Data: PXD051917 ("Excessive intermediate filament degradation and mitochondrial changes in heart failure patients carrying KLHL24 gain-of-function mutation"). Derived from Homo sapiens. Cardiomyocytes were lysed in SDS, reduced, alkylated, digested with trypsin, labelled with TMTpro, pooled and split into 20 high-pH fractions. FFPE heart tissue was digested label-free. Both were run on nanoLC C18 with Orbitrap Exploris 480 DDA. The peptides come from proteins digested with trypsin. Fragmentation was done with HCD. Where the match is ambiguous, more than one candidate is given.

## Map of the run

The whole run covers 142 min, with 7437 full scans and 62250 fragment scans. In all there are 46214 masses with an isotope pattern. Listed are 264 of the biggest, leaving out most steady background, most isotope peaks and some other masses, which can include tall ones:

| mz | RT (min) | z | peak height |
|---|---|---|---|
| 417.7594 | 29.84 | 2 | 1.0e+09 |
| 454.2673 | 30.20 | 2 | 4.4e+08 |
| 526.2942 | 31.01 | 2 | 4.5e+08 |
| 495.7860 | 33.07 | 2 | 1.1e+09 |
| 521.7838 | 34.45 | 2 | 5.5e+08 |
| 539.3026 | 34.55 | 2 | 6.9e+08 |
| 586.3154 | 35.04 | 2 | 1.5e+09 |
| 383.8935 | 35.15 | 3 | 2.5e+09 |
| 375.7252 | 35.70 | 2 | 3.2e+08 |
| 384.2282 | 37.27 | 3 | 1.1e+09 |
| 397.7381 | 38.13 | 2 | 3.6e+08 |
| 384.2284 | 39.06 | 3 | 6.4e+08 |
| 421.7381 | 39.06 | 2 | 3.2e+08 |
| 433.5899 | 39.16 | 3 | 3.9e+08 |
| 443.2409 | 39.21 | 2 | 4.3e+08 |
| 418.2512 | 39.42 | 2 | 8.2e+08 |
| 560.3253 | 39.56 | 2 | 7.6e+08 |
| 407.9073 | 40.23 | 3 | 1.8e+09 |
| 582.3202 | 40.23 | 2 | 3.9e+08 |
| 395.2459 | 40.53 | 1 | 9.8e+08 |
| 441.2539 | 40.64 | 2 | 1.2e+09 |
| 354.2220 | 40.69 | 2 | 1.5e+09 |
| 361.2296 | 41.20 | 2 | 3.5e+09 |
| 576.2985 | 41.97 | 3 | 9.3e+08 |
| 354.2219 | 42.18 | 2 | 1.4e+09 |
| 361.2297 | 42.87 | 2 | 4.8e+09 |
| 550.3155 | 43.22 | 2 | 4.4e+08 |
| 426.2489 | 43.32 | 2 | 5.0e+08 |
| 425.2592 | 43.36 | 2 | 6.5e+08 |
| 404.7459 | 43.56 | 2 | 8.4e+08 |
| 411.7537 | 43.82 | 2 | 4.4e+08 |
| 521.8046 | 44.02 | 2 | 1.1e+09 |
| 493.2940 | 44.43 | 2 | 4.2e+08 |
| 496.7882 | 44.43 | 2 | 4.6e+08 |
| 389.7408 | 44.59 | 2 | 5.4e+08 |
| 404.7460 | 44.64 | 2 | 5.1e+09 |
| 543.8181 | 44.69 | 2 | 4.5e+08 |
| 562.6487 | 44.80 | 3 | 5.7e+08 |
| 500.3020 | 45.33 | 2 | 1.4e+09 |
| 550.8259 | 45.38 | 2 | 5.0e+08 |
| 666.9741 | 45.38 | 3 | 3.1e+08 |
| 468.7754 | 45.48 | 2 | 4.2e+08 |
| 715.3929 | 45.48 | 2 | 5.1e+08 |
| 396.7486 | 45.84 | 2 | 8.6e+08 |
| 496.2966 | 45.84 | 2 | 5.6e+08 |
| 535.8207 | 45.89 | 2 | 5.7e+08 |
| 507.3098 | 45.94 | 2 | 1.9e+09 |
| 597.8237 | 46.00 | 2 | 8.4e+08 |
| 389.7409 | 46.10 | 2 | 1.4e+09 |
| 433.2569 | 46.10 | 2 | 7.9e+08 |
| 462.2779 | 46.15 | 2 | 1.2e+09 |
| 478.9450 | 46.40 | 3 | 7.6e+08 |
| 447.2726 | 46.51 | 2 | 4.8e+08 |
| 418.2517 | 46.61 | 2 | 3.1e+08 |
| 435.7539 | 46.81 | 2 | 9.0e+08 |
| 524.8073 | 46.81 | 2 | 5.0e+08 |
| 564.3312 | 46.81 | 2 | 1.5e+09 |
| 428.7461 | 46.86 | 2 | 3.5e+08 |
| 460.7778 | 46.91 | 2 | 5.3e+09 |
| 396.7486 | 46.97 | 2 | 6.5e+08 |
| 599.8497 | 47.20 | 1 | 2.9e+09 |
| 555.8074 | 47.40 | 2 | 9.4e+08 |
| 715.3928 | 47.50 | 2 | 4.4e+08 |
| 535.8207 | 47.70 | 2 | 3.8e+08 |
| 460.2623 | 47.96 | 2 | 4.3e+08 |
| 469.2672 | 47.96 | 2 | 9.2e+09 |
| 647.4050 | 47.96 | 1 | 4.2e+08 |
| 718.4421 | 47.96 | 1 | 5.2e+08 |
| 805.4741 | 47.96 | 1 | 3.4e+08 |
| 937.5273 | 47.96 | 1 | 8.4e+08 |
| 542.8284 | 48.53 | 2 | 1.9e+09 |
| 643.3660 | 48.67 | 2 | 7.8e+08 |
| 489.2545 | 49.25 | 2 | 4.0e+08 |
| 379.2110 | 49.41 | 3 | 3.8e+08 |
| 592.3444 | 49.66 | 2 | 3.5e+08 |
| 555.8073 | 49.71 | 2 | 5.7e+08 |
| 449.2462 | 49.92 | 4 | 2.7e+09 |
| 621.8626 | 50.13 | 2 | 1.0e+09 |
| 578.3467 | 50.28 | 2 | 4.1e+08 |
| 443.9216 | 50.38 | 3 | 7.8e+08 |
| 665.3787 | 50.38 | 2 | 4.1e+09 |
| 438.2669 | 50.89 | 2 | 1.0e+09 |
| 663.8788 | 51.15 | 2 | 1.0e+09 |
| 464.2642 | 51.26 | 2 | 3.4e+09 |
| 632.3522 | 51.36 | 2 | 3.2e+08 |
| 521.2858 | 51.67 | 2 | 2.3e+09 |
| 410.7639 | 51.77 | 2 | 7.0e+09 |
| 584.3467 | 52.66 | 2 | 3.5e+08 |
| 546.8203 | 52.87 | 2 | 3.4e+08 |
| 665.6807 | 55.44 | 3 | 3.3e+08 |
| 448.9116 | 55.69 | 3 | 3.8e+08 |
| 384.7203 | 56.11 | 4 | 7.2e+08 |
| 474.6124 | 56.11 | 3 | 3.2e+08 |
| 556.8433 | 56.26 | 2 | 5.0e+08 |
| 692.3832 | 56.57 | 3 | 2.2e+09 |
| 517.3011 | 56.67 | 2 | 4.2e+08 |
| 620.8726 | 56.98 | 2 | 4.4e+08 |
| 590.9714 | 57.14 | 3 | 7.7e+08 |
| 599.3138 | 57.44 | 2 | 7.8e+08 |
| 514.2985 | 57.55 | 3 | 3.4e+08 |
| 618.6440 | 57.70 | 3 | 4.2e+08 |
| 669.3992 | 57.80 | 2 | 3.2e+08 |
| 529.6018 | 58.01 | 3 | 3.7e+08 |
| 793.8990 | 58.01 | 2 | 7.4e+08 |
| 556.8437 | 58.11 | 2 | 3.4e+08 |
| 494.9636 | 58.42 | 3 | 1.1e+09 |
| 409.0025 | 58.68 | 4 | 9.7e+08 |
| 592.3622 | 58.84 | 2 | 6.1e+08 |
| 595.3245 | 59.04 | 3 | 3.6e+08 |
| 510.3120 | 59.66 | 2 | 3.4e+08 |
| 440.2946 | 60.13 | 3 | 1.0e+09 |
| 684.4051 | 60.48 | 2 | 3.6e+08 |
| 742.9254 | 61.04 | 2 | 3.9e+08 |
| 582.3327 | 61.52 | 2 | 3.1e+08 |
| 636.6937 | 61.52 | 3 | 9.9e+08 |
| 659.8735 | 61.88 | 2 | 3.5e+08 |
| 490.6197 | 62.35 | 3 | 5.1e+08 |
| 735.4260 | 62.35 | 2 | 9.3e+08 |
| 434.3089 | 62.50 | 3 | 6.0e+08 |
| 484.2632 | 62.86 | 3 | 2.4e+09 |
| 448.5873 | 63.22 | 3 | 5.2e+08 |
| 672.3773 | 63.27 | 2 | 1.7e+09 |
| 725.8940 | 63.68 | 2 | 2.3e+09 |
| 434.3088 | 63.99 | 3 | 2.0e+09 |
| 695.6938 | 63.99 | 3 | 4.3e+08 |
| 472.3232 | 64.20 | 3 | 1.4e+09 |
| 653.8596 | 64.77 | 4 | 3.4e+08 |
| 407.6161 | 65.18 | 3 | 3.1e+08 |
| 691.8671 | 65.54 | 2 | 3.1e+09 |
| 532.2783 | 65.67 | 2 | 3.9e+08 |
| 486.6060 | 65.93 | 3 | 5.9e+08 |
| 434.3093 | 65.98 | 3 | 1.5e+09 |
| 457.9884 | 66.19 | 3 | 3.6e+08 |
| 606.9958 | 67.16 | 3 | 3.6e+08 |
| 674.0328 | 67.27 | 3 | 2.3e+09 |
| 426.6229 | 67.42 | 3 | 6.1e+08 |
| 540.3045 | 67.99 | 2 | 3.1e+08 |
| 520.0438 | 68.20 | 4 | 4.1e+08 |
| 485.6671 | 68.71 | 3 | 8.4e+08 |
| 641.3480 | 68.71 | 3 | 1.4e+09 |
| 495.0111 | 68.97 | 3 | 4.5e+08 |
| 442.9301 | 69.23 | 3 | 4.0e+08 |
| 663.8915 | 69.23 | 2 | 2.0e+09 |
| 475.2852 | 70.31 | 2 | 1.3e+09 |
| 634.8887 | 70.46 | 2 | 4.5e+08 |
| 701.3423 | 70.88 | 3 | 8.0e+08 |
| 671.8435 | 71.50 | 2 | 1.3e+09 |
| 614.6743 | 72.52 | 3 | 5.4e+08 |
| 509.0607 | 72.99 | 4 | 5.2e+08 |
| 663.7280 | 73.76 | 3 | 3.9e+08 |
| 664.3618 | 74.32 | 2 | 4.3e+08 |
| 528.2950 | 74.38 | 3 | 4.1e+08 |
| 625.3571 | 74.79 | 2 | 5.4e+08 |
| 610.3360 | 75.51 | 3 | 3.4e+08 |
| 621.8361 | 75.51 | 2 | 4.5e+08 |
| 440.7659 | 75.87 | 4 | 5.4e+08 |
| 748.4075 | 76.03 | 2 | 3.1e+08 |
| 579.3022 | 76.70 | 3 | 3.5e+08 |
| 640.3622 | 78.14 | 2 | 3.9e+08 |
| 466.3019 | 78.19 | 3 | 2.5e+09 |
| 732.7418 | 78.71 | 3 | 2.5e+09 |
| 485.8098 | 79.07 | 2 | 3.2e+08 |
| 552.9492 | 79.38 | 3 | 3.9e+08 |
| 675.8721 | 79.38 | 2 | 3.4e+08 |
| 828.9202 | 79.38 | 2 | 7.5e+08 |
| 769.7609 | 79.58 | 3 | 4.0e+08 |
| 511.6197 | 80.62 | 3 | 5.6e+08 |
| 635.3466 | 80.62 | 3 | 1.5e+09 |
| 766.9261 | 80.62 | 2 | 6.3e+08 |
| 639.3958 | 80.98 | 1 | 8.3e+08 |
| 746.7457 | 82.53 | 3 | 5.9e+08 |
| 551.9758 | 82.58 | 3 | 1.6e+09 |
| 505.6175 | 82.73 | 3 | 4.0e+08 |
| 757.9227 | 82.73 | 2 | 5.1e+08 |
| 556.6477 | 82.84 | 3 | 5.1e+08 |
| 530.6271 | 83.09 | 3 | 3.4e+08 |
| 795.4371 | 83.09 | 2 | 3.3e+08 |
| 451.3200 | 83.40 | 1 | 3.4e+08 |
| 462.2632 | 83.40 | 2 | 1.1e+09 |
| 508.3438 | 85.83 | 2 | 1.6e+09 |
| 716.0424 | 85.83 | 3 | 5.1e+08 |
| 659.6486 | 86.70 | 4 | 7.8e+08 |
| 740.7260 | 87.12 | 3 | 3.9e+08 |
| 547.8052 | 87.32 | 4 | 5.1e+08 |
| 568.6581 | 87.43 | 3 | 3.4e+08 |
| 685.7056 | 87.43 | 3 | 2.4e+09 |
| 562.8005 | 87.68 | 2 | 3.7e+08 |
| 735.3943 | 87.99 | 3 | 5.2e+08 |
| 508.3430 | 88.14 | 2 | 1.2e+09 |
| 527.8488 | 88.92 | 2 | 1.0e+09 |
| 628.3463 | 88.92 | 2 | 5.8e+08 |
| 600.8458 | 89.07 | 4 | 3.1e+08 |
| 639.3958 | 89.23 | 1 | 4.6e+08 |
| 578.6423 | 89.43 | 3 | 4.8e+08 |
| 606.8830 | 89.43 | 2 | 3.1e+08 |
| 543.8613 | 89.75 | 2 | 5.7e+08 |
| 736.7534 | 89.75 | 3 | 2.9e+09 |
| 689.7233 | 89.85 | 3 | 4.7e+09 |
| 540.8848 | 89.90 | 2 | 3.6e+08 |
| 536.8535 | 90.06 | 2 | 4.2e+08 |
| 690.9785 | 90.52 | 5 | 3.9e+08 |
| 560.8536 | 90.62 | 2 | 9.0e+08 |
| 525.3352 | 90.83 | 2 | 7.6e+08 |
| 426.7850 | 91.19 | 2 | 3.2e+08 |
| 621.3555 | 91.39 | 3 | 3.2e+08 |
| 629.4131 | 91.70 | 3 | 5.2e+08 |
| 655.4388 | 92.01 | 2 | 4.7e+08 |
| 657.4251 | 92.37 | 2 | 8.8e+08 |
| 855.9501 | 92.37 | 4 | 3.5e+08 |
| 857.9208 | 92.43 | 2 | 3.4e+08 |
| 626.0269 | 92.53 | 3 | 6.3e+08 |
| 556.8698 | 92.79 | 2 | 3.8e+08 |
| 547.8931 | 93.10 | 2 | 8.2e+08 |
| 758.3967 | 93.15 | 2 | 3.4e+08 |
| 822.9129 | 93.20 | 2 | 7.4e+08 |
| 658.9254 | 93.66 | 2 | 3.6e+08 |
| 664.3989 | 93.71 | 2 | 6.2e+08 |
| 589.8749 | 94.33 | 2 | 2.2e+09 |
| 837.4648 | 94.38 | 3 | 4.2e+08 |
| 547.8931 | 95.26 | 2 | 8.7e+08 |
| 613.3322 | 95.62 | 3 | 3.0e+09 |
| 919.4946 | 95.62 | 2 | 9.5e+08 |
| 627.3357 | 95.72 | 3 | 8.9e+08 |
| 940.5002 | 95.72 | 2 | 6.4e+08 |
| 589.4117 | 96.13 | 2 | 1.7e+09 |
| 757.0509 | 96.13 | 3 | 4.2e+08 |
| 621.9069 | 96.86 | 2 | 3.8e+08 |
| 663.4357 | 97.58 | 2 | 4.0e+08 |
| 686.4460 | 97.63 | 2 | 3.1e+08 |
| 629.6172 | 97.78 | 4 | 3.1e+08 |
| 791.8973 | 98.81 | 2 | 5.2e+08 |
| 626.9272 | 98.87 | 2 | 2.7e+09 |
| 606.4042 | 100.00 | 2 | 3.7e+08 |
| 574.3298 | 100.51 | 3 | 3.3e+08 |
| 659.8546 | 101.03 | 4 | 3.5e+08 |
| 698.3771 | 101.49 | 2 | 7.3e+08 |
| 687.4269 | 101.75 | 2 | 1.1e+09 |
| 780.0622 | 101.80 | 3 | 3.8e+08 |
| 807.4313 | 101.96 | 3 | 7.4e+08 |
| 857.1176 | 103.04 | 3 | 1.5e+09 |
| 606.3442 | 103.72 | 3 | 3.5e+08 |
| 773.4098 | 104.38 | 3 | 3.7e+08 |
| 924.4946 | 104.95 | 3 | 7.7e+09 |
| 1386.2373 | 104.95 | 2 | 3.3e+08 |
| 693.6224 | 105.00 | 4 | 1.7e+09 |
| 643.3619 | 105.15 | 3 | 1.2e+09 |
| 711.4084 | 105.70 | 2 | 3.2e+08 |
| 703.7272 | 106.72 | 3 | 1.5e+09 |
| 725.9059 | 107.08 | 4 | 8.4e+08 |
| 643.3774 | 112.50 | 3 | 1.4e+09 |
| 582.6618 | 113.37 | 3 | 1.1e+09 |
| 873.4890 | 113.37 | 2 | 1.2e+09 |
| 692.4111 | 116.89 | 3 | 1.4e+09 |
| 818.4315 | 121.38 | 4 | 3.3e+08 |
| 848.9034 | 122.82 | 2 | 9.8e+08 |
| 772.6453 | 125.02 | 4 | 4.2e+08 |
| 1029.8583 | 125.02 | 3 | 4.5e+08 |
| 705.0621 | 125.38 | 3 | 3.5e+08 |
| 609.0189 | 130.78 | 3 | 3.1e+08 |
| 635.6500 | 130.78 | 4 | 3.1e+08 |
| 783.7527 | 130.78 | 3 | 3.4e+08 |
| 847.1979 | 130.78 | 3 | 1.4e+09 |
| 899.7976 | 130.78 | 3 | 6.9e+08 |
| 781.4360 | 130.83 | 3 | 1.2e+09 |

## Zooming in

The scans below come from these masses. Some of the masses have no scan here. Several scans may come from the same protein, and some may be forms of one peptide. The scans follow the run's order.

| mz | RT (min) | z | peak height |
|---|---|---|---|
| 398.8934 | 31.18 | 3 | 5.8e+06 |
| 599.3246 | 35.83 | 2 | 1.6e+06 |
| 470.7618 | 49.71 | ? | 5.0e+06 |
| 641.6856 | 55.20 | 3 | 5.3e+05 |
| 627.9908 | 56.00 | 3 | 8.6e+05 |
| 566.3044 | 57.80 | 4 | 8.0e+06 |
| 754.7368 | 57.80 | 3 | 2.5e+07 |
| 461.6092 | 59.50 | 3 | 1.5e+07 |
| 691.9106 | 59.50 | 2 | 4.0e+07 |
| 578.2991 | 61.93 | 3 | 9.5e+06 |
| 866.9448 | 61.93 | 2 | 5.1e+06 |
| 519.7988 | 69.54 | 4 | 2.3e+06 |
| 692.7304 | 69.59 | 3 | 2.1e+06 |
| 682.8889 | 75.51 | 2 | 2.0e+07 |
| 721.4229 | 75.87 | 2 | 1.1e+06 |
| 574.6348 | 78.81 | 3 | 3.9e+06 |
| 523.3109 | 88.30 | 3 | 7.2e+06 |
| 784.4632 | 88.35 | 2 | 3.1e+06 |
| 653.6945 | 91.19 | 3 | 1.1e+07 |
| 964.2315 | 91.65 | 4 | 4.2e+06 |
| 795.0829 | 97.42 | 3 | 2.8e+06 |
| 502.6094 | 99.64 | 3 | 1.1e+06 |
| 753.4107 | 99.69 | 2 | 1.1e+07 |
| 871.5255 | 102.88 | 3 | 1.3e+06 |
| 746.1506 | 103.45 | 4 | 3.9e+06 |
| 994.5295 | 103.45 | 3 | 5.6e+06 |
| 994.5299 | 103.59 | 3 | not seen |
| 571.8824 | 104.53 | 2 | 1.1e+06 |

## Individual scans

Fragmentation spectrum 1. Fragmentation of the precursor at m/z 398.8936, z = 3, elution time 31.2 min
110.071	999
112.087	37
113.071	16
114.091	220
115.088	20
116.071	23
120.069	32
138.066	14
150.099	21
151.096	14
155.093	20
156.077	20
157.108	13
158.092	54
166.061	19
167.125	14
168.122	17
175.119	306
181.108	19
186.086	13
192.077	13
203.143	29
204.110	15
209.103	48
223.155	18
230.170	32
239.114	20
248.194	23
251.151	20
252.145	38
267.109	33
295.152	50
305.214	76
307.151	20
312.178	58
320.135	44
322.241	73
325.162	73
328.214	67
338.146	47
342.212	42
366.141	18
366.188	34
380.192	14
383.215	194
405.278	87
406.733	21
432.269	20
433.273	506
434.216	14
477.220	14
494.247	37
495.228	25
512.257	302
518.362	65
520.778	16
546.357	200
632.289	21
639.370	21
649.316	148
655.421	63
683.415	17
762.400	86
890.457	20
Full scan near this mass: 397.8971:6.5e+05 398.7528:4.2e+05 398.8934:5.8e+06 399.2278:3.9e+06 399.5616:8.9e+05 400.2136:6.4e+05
Assignment: [TMTpro]-QLHEAHR (confidence 0.99)
Annotation: imm(H) = 110.071; imm(R-NH3) = 112.087; y(1)-H2O = 157.108; y(1)-NH3 = 158.092; y(1) = 175.119; AH-CO internal = 181.108; AH internal = 209.103; LH-CO internal = 223.155; HE-CO internal = 239.114; LH internal = 251.151; HE internal = 267.109; y(2)-NH3 = 295.152; tag ion = 305.214; y(2) = 312.178; HEA-H2O internal = 320.135; y(5)++ = 325.162; HEA internal = 338.146; b(3)++ = 342.212; y(3)-NH3 = 366.188; LHE internal = 380.192; y(3) = 383.215; a(1) = 405.278; b(4)++ = 406.733; b(1) = 433.273; y(4)-H2O = 494.247; y(4)-NH3 = 495.228; y(4) = 512.257; a(2) = 518.362; b(2) = 546.357; y(5)-NH3 = 632.289; y(5) = 649.316; a(3) = 655.421; b(3) = 683.415; y(6) = 762.400

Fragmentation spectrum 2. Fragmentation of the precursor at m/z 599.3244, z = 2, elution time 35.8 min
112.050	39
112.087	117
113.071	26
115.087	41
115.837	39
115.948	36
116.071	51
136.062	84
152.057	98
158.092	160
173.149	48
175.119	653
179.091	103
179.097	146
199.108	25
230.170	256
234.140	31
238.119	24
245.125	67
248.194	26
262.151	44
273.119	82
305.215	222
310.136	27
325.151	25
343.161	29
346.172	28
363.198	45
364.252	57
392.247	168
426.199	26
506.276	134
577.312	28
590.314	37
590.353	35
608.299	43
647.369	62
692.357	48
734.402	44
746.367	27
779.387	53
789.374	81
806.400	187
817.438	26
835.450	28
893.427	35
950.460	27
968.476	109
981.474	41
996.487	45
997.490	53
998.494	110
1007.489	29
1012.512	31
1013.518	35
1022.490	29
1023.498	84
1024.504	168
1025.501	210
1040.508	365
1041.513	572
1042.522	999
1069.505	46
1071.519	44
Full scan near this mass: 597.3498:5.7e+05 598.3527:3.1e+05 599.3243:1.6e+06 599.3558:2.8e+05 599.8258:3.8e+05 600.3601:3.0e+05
Assignment: [TMTpro]-SPTGSTTSR (confidence 0.99)
Annotation: imm(R-NH3) = 112.087; y(1)-NH3 = 158.092; y(1) = 175.119; y(2)-NH3 = 245.125; y(2) = 262.151; tag ion = 305.215; PTGS internal = 343.161; y(3)-NH3 = 346.172; y(3) = 363.198; a(1) = 364.252; b(1) = 392.247; parent-H2O++ = 590.314; b(3) = 590.353; y(6) = 608.299; b(4) = 647.369; b(5) = 734.402; y(8)-NH3 = 789.374; y(8) = 806.400; b(6)-H2O = 817.438; b(6) = 835.450

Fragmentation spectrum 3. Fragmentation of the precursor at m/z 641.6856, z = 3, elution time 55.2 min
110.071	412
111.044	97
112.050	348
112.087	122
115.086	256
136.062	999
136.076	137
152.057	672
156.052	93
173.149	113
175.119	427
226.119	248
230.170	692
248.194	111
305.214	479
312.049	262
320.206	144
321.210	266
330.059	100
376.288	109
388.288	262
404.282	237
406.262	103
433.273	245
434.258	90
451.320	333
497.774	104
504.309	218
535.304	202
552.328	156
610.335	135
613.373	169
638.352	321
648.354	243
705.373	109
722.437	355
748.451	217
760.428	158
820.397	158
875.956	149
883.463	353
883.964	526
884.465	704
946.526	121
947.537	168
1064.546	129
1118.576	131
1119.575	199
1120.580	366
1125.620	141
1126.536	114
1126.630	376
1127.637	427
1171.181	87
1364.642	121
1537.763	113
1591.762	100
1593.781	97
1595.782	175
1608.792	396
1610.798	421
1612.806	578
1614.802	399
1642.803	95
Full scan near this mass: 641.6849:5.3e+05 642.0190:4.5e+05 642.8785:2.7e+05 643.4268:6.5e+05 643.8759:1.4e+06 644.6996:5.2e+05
Assignment: [TMTpro]-VEDGDRPQPSSK[TMTpro] (confidence 0.90)
Annotation: imm(R-NH3) = 112.087; tag ion = 305.214; a(1) = 376.288; b(1) = 404.282; y(1) = 451.320; y(7)++ = 552.328; y(9)++ = 638.352; b(3) = 648.354; b(4) = 705.373; y(4) = 722.437; b(5) = 820.397

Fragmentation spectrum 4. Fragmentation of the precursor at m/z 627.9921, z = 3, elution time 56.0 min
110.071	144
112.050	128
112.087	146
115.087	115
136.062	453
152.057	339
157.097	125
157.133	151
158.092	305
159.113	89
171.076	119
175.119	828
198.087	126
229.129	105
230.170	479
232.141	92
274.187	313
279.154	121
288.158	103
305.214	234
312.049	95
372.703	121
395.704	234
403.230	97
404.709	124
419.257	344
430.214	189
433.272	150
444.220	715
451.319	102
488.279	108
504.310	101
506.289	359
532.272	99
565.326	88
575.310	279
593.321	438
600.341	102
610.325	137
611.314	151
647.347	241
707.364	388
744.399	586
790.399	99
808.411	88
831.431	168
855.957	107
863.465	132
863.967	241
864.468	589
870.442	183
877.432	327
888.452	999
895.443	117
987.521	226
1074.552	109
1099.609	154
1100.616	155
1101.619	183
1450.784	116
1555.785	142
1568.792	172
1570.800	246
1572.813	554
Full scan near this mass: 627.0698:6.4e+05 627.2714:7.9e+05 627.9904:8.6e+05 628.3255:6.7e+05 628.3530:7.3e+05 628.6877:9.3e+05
Assignment: [TMTpro]-NSSNTSVGSPSNTIGR (confidence 0.99)
Annotation: imm(R-NH3) = 112.087; VG internal = 157.097; y(1)-NH3 = 158.092; y(1) = 175.119; y(2) = 232.141; tag ion = 305.214; y(7)++ = 372.703; b(1) = 419.257; b(2)-H2O = 488.279; b(2) = 506.289; a(3) = 565.326; b(3)-H2O = 575.310; b(3) = 593.321; y(6) = 647.347; b(4) = 707.364; y(7) = 744.399; b(5)-H2O = 790.399; b(5) = 808.411; y(8) = 831.431; y(9)-H2O = 870.442; b(6)-H2O = 877.432; y(9) = 888.452; b(6) = 895.443; y(10) = 987.521; y(11) = 1074.552

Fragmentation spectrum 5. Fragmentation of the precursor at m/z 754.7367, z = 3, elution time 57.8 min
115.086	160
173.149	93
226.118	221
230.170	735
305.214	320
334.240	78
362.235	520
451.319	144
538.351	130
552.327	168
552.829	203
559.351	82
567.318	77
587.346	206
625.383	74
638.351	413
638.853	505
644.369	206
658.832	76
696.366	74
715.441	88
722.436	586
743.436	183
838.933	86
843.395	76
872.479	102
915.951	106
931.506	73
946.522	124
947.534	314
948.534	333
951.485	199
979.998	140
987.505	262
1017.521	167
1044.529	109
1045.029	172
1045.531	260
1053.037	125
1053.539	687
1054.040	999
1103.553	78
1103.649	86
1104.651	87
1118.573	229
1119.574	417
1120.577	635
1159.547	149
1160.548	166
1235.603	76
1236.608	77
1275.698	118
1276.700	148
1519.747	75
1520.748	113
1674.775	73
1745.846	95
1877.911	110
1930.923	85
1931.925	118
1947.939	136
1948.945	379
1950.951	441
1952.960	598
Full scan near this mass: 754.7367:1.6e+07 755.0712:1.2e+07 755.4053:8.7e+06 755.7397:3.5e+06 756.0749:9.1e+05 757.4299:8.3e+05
Compared with scan 3, the neutral mass is about 339.15 Da heavier. The peaks in common include scan 3's y(1), y(4), y(7)++ and y(9)++. Moved by the same mass: scan 3's b(1) to 743.436 (b(5) here), b(3) to 987.505 (b(7) here), b(4) to 1044.529 (b(8) here), b(5) to 1159.547 (b(9) here).
Assignment: [TMTpro]-GPQGVEDGDRPQPSSK[TMTpro] (confidence 0.99)
Annotation: tag ion = 305.214; a(1) = 334.240; b(1) = 362.235; y(1) = 451.319; y(2) = 538.351; y(7)++ = 552.327; y(7)++ M+1 = 552.829; a(3) = 559.351; b(3) = 587.346; y(3) = 625.383; y(9)++ = 638.351; y(9)++ M+1 = 638.853; b(4) = 644.369; a(5) = 715.441; y(4) = 722.436; b(5) = 743.436; b(6) = 872.479; b(7) = 987.505; b(8) = 1044.529; y(7) = 1103.649; y(7) M+1 = 1104.651; b(9) = 1159.547; b(9) M+1 = 1160.548; y(9) = 1275.698; y(9) M+1 = 1276.700

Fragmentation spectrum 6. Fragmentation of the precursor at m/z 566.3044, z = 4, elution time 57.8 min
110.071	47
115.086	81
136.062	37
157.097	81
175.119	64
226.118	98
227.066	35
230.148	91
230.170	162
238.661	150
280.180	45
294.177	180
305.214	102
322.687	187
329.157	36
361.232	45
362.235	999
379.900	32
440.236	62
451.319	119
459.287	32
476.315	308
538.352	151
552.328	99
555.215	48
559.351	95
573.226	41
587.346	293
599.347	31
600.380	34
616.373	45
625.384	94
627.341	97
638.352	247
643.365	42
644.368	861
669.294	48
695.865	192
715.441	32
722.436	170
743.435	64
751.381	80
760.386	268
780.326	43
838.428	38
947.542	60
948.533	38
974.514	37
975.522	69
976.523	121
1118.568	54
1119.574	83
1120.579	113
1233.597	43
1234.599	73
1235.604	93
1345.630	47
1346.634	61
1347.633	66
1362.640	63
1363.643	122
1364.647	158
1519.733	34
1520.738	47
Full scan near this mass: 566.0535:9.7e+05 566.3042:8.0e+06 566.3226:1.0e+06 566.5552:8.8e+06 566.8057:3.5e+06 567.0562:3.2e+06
The same neutral mass as scan 5, at another charge and at about the same time. Recurring here: that scan's b(4), b(5), y(1), y(2), y(3), y(4), y(7)++ and y(9)++.
Assignment: [TMTpro]-GPQGVEDGDRPQPSSK[TMTpro] (confidence 0.99)
Annotation: GV internal = 157.097; PQ internal = 226.118; tag ion = 305.214; GDR internal = 329.157; b(1) = 362.235; y(1) = 451.319; b(2) = 459.287; y(2) = 538.352; y(7)++ = 552.328; a(3) = 559.351; b(3) = 587.346; a(4) = 616.373; y(3) = 625.384; b(4)-NH3 = 627.341; y(9)++ = 638.352; b(4) = 644.368; y(10)++ = 695.865; a(5) = 715.441; y(4) = 722.436; b(5) = 743.435; y(11)-H2O++ = 751.381; y(11)++ = 760.386; y(13)++ = 838.428; y(6) = 947.542

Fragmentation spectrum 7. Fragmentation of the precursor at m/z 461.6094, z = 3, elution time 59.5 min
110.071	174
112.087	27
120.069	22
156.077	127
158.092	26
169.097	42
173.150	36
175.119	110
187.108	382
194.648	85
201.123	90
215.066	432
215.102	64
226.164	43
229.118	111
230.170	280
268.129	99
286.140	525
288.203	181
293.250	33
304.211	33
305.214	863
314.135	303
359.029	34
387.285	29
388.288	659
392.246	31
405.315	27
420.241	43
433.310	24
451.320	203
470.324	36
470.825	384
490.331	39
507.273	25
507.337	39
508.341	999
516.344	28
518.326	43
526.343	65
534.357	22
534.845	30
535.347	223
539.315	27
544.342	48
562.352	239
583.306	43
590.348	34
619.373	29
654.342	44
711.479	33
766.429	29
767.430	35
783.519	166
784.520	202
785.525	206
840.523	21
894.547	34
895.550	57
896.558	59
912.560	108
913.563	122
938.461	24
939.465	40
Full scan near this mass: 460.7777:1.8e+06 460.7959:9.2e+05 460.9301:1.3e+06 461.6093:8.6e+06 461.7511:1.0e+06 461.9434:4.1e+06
Assignment: [Acetyl]-GDVEK[TMTpro]GK[TMTpro] (confidence 0.95)
Annotation: b(2) = 215.066; y(1)++ = 226.164; a(3) = 286.140; tag ion = 305.214; b(3) = 314.135; y(1)-H2O = 433.310; y(1) = 451.320; y(3)++ = 470.825; y(2)-H2O = 490.331; y(2) = 508.341; y(4)-H2O++ = 526.343; y(4)++ = 535.347; EK[TMTpro]G internal = 619.373

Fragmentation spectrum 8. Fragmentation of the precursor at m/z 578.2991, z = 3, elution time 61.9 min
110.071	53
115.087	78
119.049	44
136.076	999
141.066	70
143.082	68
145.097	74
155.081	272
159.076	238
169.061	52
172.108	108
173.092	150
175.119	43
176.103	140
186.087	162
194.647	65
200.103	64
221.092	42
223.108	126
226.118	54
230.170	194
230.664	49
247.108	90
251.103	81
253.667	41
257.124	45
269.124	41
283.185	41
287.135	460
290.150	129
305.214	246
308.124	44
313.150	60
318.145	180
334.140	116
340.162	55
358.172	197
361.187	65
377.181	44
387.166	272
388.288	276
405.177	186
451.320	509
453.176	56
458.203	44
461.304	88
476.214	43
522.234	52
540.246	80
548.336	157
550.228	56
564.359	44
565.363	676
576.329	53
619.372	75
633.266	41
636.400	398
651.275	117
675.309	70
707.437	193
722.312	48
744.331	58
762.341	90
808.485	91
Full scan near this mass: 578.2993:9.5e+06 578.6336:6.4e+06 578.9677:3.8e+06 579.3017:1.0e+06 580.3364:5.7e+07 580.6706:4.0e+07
Assignment: TGQAPGYSYTAANK[TMTpro] (confidence 0.99)
Annotation: AA-CO internal = 115.087; imm(Y) = 136.076; b(2)-H2O = 141.066; AA internal = 143.082; TA-CO internal = 145.097; PG internal = 155.081; b(2) = 159.076; QA-CO internal = 172.108; TA internal = 173.092; GQ internal = 186.087; QA internal = 200.103; GY internal = 221.092; YS-CO internal = 223.108; APG internal = 226.118; YS internal = 251.103; GQA internal = 257.124; b(3)-H2O = 269.124; y(2)++ = 283.185; b(3) = 287.135; tag ion = 305.214; GYS internal = 308.124; PGY internal = 318.145; b(4)-H2O = 340.162; b(4) = 358.172; PGYS internal = 405.177; y(1) = 451.320; y(2)-NH3 = 548.336; y(2) = 565.363; y(3)-NH3 = 619.372; y(3) = 636.400; b(7) = 675.309; y(4) = 707.437; b(8)-H2O = 744.331; b(8) = 762.341; y(5) = 808.485

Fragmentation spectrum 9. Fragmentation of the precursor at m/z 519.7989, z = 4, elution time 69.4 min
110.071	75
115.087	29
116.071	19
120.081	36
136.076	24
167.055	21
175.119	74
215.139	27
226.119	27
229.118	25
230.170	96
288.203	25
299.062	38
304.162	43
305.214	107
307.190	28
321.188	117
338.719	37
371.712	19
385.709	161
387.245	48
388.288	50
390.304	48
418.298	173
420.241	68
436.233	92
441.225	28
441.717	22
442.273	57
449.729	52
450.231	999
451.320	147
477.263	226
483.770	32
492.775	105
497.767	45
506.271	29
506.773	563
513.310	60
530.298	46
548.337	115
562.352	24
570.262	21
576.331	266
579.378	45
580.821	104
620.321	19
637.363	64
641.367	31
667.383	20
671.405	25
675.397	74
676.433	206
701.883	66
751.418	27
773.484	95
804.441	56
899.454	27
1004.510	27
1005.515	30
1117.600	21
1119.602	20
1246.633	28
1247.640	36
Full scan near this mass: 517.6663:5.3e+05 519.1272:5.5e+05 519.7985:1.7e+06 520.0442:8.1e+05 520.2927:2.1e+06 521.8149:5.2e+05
Assignment: [TMTpro]-HAQEELPPPPPQK[TMTpro] (confidence 0.99)
Annotation: imm(H) = 110.071; PQ internal = 226.119; tag ion = 305.214; b(3)++ = 321.188; y(3)++ = 338.719; b(4)++ = 385.709; y(4)++ = 387.245; b(5)-H2O++ = 441.225; b(5)-NH3++ = 441.717; b(1) = 442.273; b(5)++ = 450.231; y(1) = 451.320; b(6)-H2O++ = 497.767; b(6)++ = 506.773; b(2) = 513.310; y(2)-NH3 = 562.352; y(2) = 579.378; b(3) = 641.367; y(3) = 676.433; y(4) = 773.484; b(5) = 899.454
Apparently also in the isolation window: [TMTpro]-DGVVEITGK[TMTpro]HEER [z=4] - y(1) = 175.119; y(2) = 304.162; b(2) = 477.263; y(4) = 570.262; b(3) = 576.331; b(4) = 675.397; b(5) = 804.441

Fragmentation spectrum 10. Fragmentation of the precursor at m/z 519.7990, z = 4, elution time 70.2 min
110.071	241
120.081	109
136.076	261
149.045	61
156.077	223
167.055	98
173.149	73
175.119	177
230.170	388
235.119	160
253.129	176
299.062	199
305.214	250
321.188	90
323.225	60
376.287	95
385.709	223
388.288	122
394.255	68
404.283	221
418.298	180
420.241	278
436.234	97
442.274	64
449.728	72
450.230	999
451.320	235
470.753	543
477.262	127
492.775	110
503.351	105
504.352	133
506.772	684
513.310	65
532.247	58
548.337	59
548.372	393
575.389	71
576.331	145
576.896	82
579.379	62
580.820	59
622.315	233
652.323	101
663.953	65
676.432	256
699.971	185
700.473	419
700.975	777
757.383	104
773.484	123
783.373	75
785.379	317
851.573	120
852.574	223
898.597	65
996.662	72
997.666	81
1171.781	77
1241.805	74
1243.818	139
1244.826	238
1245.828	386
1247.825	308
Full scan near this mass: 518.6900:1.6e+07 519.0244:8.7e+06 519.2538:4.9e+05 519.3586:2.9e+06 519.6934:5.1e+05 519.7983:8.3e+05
The same precursor as scan 9. The peaks in common include scan 9's b(3)++, b(4)++, b(5)++, b(6)++, y(1), y(2), y(3) and y(4).
Assignment: [TMTpro]-HAQEELPPPPPQK[TMTpro] (confidence 0.99)
Annotation: imm(H) = 110.071; tag ion = 305.214; b(3)++ = 321.188; b(4)++ = 385.709; b(1) = 442.274; b(5)++ = 450.230; y(1) = 451.320; b(6)++ = 506.772; b(2) = 513.310; y(2) = 579.379; y(3) = 676.432; y(4) = 773.484

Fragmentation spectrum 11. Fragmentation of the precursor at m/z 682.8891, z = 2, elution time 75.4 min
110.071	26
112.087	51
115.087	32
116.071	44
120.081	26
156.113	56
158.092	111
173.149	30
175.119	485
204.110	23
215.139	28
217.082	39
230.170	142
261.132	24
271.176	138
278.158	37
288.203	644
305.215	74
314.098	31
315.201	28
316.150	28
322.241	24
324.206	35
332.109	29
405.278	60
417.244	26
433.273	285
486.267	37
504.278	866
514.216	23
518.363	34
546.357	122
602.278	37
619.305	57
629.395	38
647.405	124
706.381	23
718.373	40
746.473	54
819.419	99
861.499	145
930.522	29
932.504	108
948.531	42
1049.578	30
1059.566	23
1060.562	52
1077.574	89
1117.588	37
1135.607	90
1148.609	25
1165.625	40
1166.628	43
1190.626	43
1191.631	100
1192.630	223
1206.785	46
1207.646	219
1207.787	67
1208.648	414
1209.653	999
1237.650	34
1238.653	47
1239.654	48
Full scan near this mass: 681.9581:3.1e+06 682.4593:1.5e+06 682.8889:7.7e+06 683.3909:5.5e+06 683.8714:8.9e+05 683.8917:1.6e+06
Assignment: [TMTpro]-QITVDSEIR (confidence 0.99)
Annotation: imm(R-NH3) = 112.087; y(1)-NH3 = 158.092; y(1) = 175.119; IT internal = 215.139; SE internal = 217.082; y(2)-NH3 = 271.176; y(2) = 288.203; tag ion = 305.215; DSE-H2O internal = 314.098; TVD internal = 316.150; DSE internal = 332.109; a(1) = 405.278; y(3) = 417.244; b(1) = 433.273; y(4)-H2O = 486.267; y(4) = 504.278; a(2) = 518.363; b(2) = 546.357; y(5)-NH3 = 602.278; y(5) = 619.305; b(3)-H2O = 629.395; b(3) = 647.405; y(6) = 718.373; b(4) = 746.473; y(7) = 819.419; b(5) = 861.499; b(6)-H2O = 930.522; y(8) = 932.504; b(6) = 948.531; a(7) = 1049.578; b(7)-H2O = 1059.566; b(7) = 1077.574

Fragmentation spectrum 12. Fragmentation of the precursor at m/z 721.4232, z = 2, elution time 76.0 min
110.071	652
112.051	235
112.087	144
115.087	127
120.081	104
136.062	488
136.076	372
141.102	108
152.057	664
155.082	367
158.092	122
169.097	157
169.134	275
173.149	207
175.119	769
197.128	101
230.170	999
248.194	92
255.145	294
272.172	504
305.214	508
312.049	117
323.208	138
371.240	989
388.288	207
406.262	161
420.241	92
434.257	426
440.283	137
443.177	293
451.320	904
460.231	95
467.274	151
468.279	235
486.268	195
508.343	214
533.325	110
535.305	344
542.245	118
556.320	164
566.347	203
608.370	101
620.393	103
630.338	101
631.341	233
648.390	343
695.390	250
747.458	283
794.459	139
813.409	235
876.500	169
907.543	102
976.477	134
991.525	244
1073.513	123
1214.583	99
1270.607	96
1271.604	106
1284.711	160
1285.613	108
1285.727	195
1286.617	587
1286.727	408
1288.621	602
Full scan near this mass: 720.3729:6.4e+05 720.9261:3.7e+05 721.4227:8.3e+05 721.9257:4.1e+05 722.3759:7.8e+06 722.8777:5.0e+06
Assignment: [TMTpro]-ETLVEDK[TMTpro] (confidence 0.99)
Annotation: tag ion = 305.214; a(1) = 406.262; b(1) = 434.257; y(1) = 451.320; b(2) = 535.305; y(2) = 566.347; a(3) = 620.393; b(3) = 648.390; y(3) = 695.390; b(4) = 747.458; y(4) = 794.459; b(5) = 876.500; y(5) = 907.543; b(6) = 991.525
Apparently also in the isolation window: [TMTpro]-YYPTEDVPR [z=2] - y(1) = 175.119; y(2) = 272.172; y(3) = 371.240; y(4) = 486.268; b(2) = 631.341; y(7) = 813.409; y(8) = 976.477; b(6) = 1073.513

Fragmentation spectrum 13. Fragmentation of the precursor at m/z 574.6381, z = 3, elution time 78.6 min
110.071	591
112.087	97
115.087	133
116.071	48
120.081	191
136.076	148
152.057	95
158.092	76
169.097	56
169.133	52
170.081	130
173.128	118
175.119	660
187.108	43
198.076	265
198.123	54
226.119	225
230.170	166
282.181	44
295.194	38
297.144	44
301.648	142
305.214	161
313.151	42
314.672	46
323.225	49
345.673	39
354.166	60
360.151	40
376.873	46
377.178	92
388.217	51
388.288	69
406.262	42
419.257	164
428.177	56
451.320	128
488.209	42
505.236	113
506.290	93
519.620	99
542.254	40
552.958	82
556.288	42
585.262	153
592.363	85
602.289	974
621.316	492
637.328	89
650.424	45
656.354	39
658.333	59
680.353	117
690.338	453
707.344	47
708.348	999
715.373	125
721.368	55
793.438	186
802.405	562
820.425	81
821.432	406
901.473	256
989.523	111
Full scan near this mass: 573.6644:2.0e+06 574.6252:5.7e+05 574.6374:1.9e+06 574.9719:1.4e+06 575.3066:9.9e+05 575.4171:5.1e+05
Assignment: [TMTpro]-NSDSIVSLPQSDR (confidence 0.99)
Annotation: imm(R-NH3) = 112.087; y(1)-NH3 = 158.092; VS-H2O internal = 169.097; y(1) = 175.119; VS internal = 187.108; PQ-CO internal = 198.123; PQ internal = 226.119; y(5)++ = 301.648; tag ion = 305.214; PQS internal = 313.151; y(3)-NH3 = 360.151; y(3) = 377.178; b(1) = 419.257; PQSD internal = 428.177; y(4)-NH3 = 488.209; y(4) = 505.236; b(2) = 506.290; y(5)-NH3 = 585.262; y(5) = 602.289; b(3) = 621.316; a(4) = 680.353; b(4)-H2O = 690.338; b(4) = 708.348; y(6) = 715.373; a(5) = 793.438; y(7) = 802.405; b(5) = 821.432; y(8) = 901.473; b(7)-H2O = 989.523

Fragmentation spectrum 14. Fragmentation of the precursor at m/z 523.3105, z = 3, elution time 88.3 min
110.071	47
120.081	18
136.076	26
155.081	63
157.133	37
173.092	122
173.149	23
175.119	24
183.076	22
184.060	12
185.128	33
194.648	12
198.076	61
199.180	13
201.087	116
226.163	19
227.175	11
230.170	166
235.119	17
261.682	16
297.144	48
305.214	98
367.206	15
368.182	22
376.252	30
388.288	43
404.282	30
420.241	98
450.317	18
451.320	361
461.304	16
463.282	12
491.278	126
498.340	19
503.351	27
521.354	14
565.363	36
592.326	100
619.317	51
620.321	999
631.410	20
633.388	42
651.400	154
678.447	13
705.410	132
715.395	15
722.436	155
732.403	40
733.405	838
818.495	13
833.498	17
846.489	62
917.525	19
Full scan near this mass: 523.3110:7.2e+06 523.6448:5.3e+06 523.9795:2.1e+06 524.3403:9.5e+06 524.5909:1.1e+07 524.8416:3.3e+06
Assignment: [TMTpro]-DAELIAEAK[TMTpro] (confidence 0.99)
Annotation: IA-CO internal = 157.133; AE-CO internal = 173.092; AE-H2O internal = 183.076; IA internal = 185.128; LI-CO internal = 199.180; AE internal = 201.087; y(1)++ = 226.163; LI internal = 227.175; y(2)++ = 261.682; tag ion = 305.214; b(1) = 420.241; y(1) = 451.320; a(2) = 463.282; b(2) = 491.278; a(3) = 592.326; b(3) = 620.321; y(3)-H2O = 633.388; y(3) = 651.400; y(4)-NH3 = 705.410; b(4)-H2O = 715.395; y(4) = 722.436; b(4) = 733.405; y(5)-NH3 = 818.495; b(5) = 846.489; b(6) = 917.525

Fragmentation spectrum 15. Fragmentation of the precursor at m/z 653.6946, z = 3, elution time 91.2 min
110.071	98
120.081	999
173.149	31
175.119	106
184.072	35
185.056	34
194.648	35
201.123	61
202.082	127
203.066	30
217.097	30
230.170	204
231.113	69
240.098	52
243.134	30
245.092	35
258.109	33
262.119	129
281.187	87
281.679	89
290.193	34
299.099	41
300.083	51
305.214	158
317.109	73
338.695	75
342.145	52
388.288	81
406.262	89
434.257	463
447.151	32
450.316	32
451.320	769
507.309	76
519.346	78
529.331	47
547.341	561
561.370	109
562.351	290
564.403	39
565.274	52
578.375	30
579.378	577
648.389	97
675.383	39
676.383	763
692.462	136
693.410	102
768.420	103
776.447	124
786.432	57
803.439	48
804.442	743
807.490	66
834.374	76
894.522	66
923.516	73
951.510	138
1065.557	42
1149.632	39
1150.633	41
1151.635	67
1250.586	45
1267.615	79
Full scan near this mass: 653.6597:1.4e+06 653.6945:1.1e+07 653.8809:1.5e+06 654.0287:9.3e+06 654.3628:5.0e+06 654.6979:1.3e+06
Assignment: [TMTpro]-ELEQFNSDIQK[TMTpro] (confidence 0.99)
Annotation: imm(F) = 120.081; NS-H2O internal = 184.072; SD-H2O internal = 185.056; NS internal = 202.082; SD internal = 203.066; EQ-H2O internal = 240.098; LE internal = 243.134; EQ internal = 258.109; FN internal = 262.119; y(2)-NH3++ = 281.679; y(2)++ = 290.193; NSD-H2O internal = 299.099; tag ion = 305.214; NSD internal = 317.109; a(1) = 406.262; b(1) = 434.257; y(1) = 451.320; a(2) = 519.346; b(2)-H2O = 529.331; b(2) = 547.341; y(2)-H2O = 561.370; y(2)-NH3 = 562.351; y(2) = 579.378; a(3) = 648.389; b(3) = 676.383; y(3) = 692.462; a(4) = 776.447; b(4)-H2O = 786.432; b(4) = 804.442; y(4) = 807.490; y(5) = 894.522; a(5) = 923.516; b(5) = 951.510; b(6) = 1065.557; b(8)-NH3 = 1250.586; b(8) = 1267.615

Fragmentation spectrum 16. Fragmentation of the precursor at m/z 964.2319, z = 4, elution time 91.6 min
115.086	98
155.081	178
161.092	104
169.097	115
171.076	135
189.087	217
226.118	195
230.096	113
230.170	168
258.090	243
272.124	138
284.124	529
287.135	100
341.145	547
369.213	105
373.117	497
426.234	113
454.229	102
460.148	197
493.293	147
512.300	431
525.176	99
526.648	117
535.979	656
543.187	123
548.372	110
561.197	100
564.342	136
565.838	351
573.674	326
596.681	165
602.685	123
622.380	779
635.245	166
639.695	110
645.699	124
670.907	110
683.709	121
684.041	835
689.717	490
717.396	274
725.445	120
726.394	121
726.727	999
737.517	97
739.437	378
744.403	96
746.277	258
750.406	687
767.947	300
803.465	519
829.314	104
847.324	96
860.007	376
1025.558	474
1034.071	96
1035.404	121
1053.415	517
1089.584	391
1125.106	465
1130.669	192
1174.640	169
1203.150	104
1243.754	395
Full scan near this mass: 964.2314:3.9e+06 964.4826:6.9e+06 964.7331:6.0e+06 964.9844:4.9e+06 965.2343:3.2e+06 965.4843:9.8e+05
Assignment: [TMTpro]-K[TMTpro]YTELPHGAISEDQAVGPADIPC[Carbamidomethyl]DSTGQTST (confidence 0.99)
Annotation: GP internal = 155.081; PA internal = 169.097; y(2)-H2O = 189.087; GPA internal = 226.118; PC[Carbamidomethyl]-CO internal = 230.096; PC[Carbamidomethyl] internal = 258.090; PAD internal = 284.124; TGQ internal = 287.135; GPAD internal = 341.145; PC[Carbamidomethyl]D internal = 373.117; PC[Carbamidomethyl]DS internal = 460.148; b(7)+++ = 493.293; b(8)+++ = 512.300; b(9)+++ = 535.979; PC[Carbamidomethyl]DST internal = 561.197; b(4)++ = 565.838; b(10)+++ = 573.674; b(11)+++ = 602.685; b(5)++ = 622.380; b(12)+++ = 645.699; b(6)++ = 670.907; b(13)+++ = 684.041; b(14)+++ = 726.727; b(1) = 737.517; b(7)++ = 739.437; b(15)+++ = 750.406; b(8)++ = 767.947; b(9)++ = 803.465; b(10)++ = 860.007; b(13)++ = 1025.558; y(10)-H2O = 1035.404; y(10) = 1053.415; b(14)++ = 1089.584; b(15)++ = 1125.106; b(4) = 1130.669; b(16)++ = 1174.640; b(17)++ = 1203.150; b(5) = 1243.754

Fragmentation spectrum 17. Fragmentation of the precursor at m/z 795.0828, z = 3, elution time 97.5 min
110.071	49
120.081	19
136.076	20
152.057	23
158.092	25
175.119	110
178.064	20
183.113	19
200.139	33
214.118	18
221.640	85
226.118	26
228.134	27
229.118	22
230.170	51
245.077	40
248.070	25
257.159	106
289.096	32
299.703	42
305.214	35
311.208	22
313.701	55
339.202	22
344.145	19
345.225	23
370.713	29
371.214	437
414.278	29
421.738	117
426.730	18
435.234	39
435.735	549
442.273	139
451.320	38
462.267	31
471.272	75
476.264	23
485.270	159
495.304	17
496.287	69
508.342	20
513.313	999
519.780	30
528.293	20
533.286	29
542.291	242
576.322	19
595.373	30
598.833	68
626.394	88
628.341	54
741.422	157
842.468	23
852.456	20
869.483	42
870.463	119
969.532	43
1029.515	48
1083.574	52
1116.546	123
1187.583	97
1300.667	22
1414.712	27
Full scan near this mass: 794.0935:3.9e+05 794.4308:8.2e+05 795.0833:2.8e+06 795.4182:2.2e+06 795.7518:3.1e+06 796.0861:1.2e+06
Assignment: [TMTpro]-HALDEVNLASC[Carbamidomethyl]QLDPAGLR (confidence 0.98)
Annotation: imm(H) = 110.071; y(1)-NH3 = 158.092; y(1) = 175.119; NL-CO internal = 200.139; VN internal = 214.118; b(1)++ = 221.640; PAG internal = 226.118; NL internal = 228.134; LD internal = 229.118; DE internal = 245.077; SC[Carbamidomethyl] internal = 248.070; b(2)++ = 257.159; C[Carbamidomethyl]Q internal = 289.096; tag ion = 305.214; b(3)++ = 313.701; PAGL internal = 339.202; DEV internal = 344.145; y(3) = 345.225; b(4)++ = 371.214; a(1) = 414.278; b(5)-H2O++ = 426.730; b(5)++ = 435.735; b(1) = 442.273; b(6)-H2O++ = 476.264; b(6)++ = 485.270; b(2)-H2O = 495.304; y(5)-NH3 = 496.287; b(2) = 513.313; b(7)-H2O++ = 533.286; b(7)++ = 542.291; b(8)++ = 598.833; b(3) = 626.394; y(6) = 628.341; b(4) = 741.422; a(5) = 842.468; b(5)-H2O = 852.456; y(8) = 869.483; b(5) = 870.463; b(6) = 969.532; y(9) = 1029.515; b(7) = 1083.574; y(10) = 1116.546; y(11) = 1187.583; y(12) = 1300.667; y(13) = 1414.712

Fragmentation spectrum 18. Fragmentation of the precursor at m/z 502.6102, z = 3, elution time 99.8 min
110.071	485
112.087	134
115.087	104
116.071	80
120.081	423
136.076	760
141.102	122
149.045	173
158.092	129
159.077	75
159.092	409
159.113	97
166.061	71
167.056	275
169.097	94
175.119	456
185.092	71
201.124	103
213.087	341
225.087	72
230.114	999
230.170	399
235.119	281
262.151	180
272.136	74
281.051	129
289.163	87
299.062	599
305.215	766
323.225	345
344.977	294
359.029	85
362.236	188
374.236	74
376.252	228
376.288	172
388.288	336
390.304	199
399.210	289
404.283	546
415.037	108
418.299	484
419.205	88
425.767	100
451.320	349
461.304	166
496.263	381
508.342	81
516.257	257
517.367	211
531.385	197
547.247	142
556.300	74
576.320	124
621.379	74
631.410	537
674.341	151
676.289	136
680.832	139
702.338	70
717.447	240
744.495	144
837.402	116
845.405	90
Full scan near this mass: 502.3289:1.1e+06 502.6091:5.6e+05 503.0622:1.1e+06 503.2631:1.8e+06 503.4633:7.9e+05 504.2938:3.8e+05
Assignment: [TMTpro]-ILADLEEENR (confidence 0.90)
Annotation: imm(R-NH3) = 112.087; y(1)-NH3 = 158.092; y(1) = 175.119; y(2)-NH3 = 272.136; y(2) = 289.163; tag ion = 305.215; a(1) = 390.304; b(1) = 418.299; b(2) = 531.385; y(4) = 547.247; y(5) = 676.289; b(4) = 717.447

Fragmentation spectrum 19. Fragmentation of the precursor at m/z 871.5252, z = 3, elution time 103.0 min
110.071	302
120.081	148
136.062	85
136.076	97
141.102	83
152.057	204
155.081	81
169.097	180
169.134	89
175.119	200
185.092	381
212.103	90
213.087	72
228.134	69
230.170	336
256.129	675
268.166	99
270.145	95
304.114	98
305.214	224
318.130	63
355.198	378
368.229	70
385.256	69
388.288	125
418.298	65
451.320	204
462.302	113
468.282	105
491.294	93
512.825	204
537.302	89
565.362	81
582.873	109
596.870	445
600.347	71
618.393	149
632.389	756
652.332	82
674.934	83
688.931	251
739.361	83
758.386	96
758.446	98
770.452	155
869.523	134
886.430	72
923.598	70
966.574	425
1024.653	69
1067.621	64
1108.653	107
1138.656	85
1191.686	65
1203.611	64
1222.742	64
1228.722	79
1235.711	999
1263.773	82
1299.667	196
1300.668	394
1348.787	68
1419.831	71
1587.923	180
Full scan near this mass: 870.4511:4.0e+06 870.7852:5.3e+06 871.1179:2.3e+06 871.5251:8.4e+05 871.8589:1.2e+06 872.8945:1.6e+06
Assignment: not identified

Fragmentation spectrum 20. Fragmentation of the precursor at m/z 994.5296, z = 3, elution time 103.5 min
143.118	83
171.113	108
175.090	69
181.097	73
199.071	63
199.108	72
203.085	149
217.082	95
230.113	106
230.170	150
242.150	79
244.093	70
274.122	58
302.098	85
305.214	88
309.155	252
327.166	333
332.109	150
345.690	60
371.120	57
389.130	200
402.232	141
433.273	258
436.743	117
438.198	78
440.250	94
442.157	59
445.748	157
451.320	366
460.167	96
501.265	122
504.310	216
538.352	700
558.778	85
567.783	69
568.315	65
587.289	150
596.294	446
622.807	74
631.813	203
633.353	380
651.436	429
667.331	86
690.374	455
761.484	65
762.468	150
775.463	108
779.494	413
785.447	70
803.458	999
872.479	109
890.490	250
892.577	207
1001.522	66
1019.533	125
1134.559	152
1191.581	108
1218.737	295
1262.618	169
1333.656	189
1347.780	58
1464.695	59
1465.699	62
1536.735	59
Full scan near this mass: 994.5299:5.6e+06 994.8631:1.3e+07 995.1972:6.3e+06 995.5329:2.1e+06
Assignment: [TMTpro]-QAEGLSEDGAAMAVEPTQIQLSK[TMTpro] (confidence 0.99)
Annotation: GL-CO internal = 143.118; GL internal = 171.113; AM-CO internal = 175.090; PT-H2O internal = 181.097; SE-H2O internal = 199.071; PT internal = 199.108; AM internal = 203.085; SE internal = 217.082; TQ internal = 230.113; QI internal = 242.150; DGA internal = 244.093; AAM internal = 274.122; EDG internal = 302.098; tag ion = 305.214; PTQ-H2O internal = 309.155; PTQ internal = 327.166; SED internal = 332.109; SEDG internal = 389.130; b(1) = 433.273; PTQI internal = 440.250; y(1) = 451.320; b(2) = 504.310; y(2) = 538.352; b(3) = 633.353; y(3) = 651.436; b(4) = 690.374; y(4)-H2O = 761.484; y(4)-NH3 = 762.468; a(5) = 775.463; y(4) = 779.494; b(5)-H2O = 785.447; b(5) = 803.458; b(6)-H2O = 872.479; b(6) = 890.490; y(5) = 892.577; b(7)-H2O = 1001.522; b(7) = 1019.533; b(8) = 1134.559; b(9) = 1191.581; y(8) = 1218.737; b(10) = 1262.618; b(11) = 1333.656; y(9) = 1347.780; b(12) = 1464.695; b(12) M+1 = 1465.699

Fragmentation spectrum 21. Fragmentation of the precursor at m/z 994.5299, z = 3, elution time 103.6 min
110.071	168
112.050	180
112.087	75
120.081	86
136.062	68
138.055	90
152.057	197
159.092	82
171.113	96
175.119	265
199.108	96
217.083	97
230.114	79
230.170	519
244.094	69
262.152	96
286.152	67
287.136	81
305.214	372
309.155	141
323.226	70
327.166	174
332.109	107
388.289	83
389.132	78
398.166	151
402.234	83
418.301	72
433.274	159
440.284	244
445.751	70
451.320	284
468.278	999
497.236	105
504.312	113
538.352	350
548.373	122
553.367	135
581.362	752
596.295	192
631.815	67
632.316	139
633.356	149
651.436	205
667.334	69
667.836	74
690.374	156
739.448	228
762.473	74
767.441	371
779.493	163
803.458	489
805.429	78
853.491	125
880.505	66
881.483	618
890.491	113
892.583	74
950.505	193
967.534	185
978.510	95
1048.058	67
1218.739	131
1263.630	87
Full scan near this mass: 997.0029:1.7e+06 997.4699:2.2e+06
The same precursor as scan 20 and at about the same time. Recurring here: that scan's b(5), b(6), y(1), y(2), y(3), y(4), y(5) and y(8).
Assignment: [TMTpro]-QAEGLSEDGAAMAVEPTQIQLSK[TMTpro] (confidence 0.99)
Annotation: DGA internal = 244.094; tag ion = 305.214; PTQ-H2O internal = 309.155; PTQ internal = 327.166; SED internal = 332.109; SEDG internal = 389.132; b(1) = 433.274; y(1) = 451.320; b(2) = 504.312; y(2) = 538.352; b(3) = 633.356; y(3) = 651.436; b(4) = 690.374; y(4)-NH3 = 762.473; y(4) = 779.493; b(5) = 803.458; b(6) = 890.491; y(5) = 892.583; y(8) = 1218.739

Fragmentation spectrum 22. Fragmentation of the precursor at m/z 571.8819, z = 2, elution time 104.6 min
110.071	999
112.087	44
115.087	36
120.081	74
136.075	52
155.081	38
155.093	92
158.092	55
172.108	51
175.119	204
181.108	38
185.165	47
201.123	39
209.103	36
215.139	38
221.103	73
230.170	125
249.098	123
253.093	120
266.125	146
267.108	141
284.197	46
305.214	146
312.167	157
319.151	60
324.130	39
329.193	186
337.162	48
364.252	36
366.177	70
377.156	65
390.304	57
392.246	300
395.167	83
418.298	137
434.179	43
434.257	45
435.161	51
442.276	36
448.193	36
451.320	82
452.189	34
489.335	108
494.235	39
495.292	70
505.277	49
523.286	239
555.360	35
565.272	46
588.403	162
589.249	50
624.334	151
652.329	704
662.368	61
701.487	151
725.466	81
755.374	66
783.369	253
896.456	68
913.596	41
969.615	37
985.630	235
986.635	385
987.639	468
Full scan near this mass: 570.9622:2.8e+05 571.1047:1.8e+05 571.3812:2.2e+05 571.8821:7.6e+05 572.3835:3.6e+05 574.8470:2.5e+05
Assignment: [TMTpro]-LAVLLPGR (confidence 0.95)
Annotation: imm(R-NH3) = 112.087; y(1)-NH3 = 158.092; y(1) = 175.119; tag ion = 305.214; y(3)-NH3 = 312.167; y(3) = 329.193; a(1) = 390.304; b(1) = 418.298; y(4) = 442.276; b(2) = 489.335; y(5) = 555.360; b(3) = 588.403; b(4) = 701.487; y(7) = 725.466

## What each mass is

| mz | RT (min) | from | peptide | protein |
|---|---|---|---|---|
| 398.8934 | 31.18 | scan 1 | [TMTpro]-QLHEAHR | DMD |
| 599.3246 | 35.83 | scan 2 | [TMTpro]-SPTGSTTSR | CLASP1 |
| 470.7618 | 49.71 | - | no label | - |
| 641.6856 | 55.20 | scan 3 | [TMTpro]-VEDGDRPQPSSK[TMTpro] | MMAB |
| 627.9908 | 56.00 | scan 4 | [TMTpro]-NSSNTSVGSPSNTIGR | CLASP1 |
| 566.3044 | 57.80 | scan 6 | [TMTpro]-GPQGVEDGDRPQPSSK[TMTpro] | MMAB |
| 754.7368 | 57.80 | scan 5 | [TMTpro]-GPQGVEDGDRPQPSSK[TMTpro] | MMAB |
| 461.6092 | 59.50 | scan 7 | [Acetyl]-GDVEK[TMTpro]GK[TMTpro] | CYCS |
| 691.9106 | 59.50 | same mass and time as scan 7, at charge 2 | [Acetyl]-GDVEK[TMTpro]GK[TMTpro] | CYCS |
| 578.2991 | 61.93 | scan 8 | TGQAPGYSYTAANK[TMTpro] | CYCS |
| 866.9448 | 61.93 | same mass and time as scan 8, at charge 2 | TGQAPGYSYTAANK[TMTpro] | CYCS |
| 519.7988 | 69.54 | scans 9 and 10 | [TMTpro]-HAQEELPPPPPQK[TMTpro] | DMD |
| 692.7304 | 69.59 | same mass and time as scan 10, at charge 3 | [TMTpro]-HAQEELPPPPPQK[TMTpro] | DMD |
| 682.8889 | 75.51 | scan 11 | [TMTpro]-QITVDSEIR | DMD |
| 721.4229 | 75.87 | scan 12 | [TMTpro]-ETLVEDK[TMTpro] | DMD |
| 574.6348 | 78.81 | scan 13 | [TMTpro]-NSDSIVSLPQSDR | CLASP1 |
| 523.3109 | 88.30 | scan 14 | [TMTpro]-DAELIAEAK[TMTpro] | DMD |
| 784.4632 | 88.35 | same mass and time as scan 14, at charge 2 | [TMTpro]-DAELIAEAK[TMTpro] | DMD |
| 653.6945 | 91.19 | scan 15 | [TMTpro]-ELEQFNSDIQK[TMTpro] | DMD |
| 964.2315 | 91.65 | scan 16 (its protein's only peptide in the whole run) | [TMTpro]-K[TMTpro]YTELPHGAISEDQAVGPADIPC[Carbamidomethyl]DSTGQTST | DCTPP1 (rests on one peptide) |
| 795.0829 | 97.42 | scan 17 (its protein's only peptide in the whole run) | [TMTpro]-HALDEVNLASC[Carbamidomethyl]QLDPAGLR | NLRX1 (rests on one peptide) |
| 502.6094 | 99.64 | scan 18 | [TMTpro]-ILADLEEENR | DMD |
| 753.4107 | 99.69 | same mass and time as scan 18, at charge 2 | [TMTpro]-ILADLEEENR | DMD |
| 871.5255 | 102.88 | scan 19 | no label | - |
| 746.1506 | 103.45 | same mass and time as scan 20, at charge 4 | [TMTpro]-QAEGLSEDGAAMAVEPTQIQLSK[TMTpro] | DMD |
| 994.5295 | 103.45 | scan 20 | [TMTpro]-QAEGLSEDGAAMAVEPTQIQLSK[TMTpro] | DMD |
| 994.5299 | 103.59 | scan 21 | [TMTpro]-QAEGLSEDGAAMAVEPTQIQLSK[TMTpro] | DMD |
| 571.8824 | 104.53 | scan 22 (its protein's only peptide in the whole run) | [TMTpro]-LAVLLPGR | TRIP4 (rests on one peptide) |

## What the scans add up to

- Scans 1, 9, 10, 11, 12, 14, 15, 18, 20 and 21: 8 peptides of Dystrophin (DMD, P11532). These scans cover residues 698-710, 713-721, 1646-1652, 1782-1792, 1932-1954, 3037-3043, 3509-3518 and 3555-3563 of its 3685 residues.
- Scans 2, 4 and 13: 3 peptides of CLIP-associating protein 1 (CLASP1, Q7Z460). These scans cover residues 542-554, 572-580 and 1083-1098 of its 1538 residues.
- Scans 3, 5 and 6: 2 peptides of Corrinoid adenosyltransferase MMAB (MMAB, Q96EY8). These scans cover residues 36-51 of its 250 residues.
- Scans 7 and 8: 2 peptides of Cytochrome c (CYCS, P99999). These scans cover residues 2-8 and 41-54 of its 105 residues.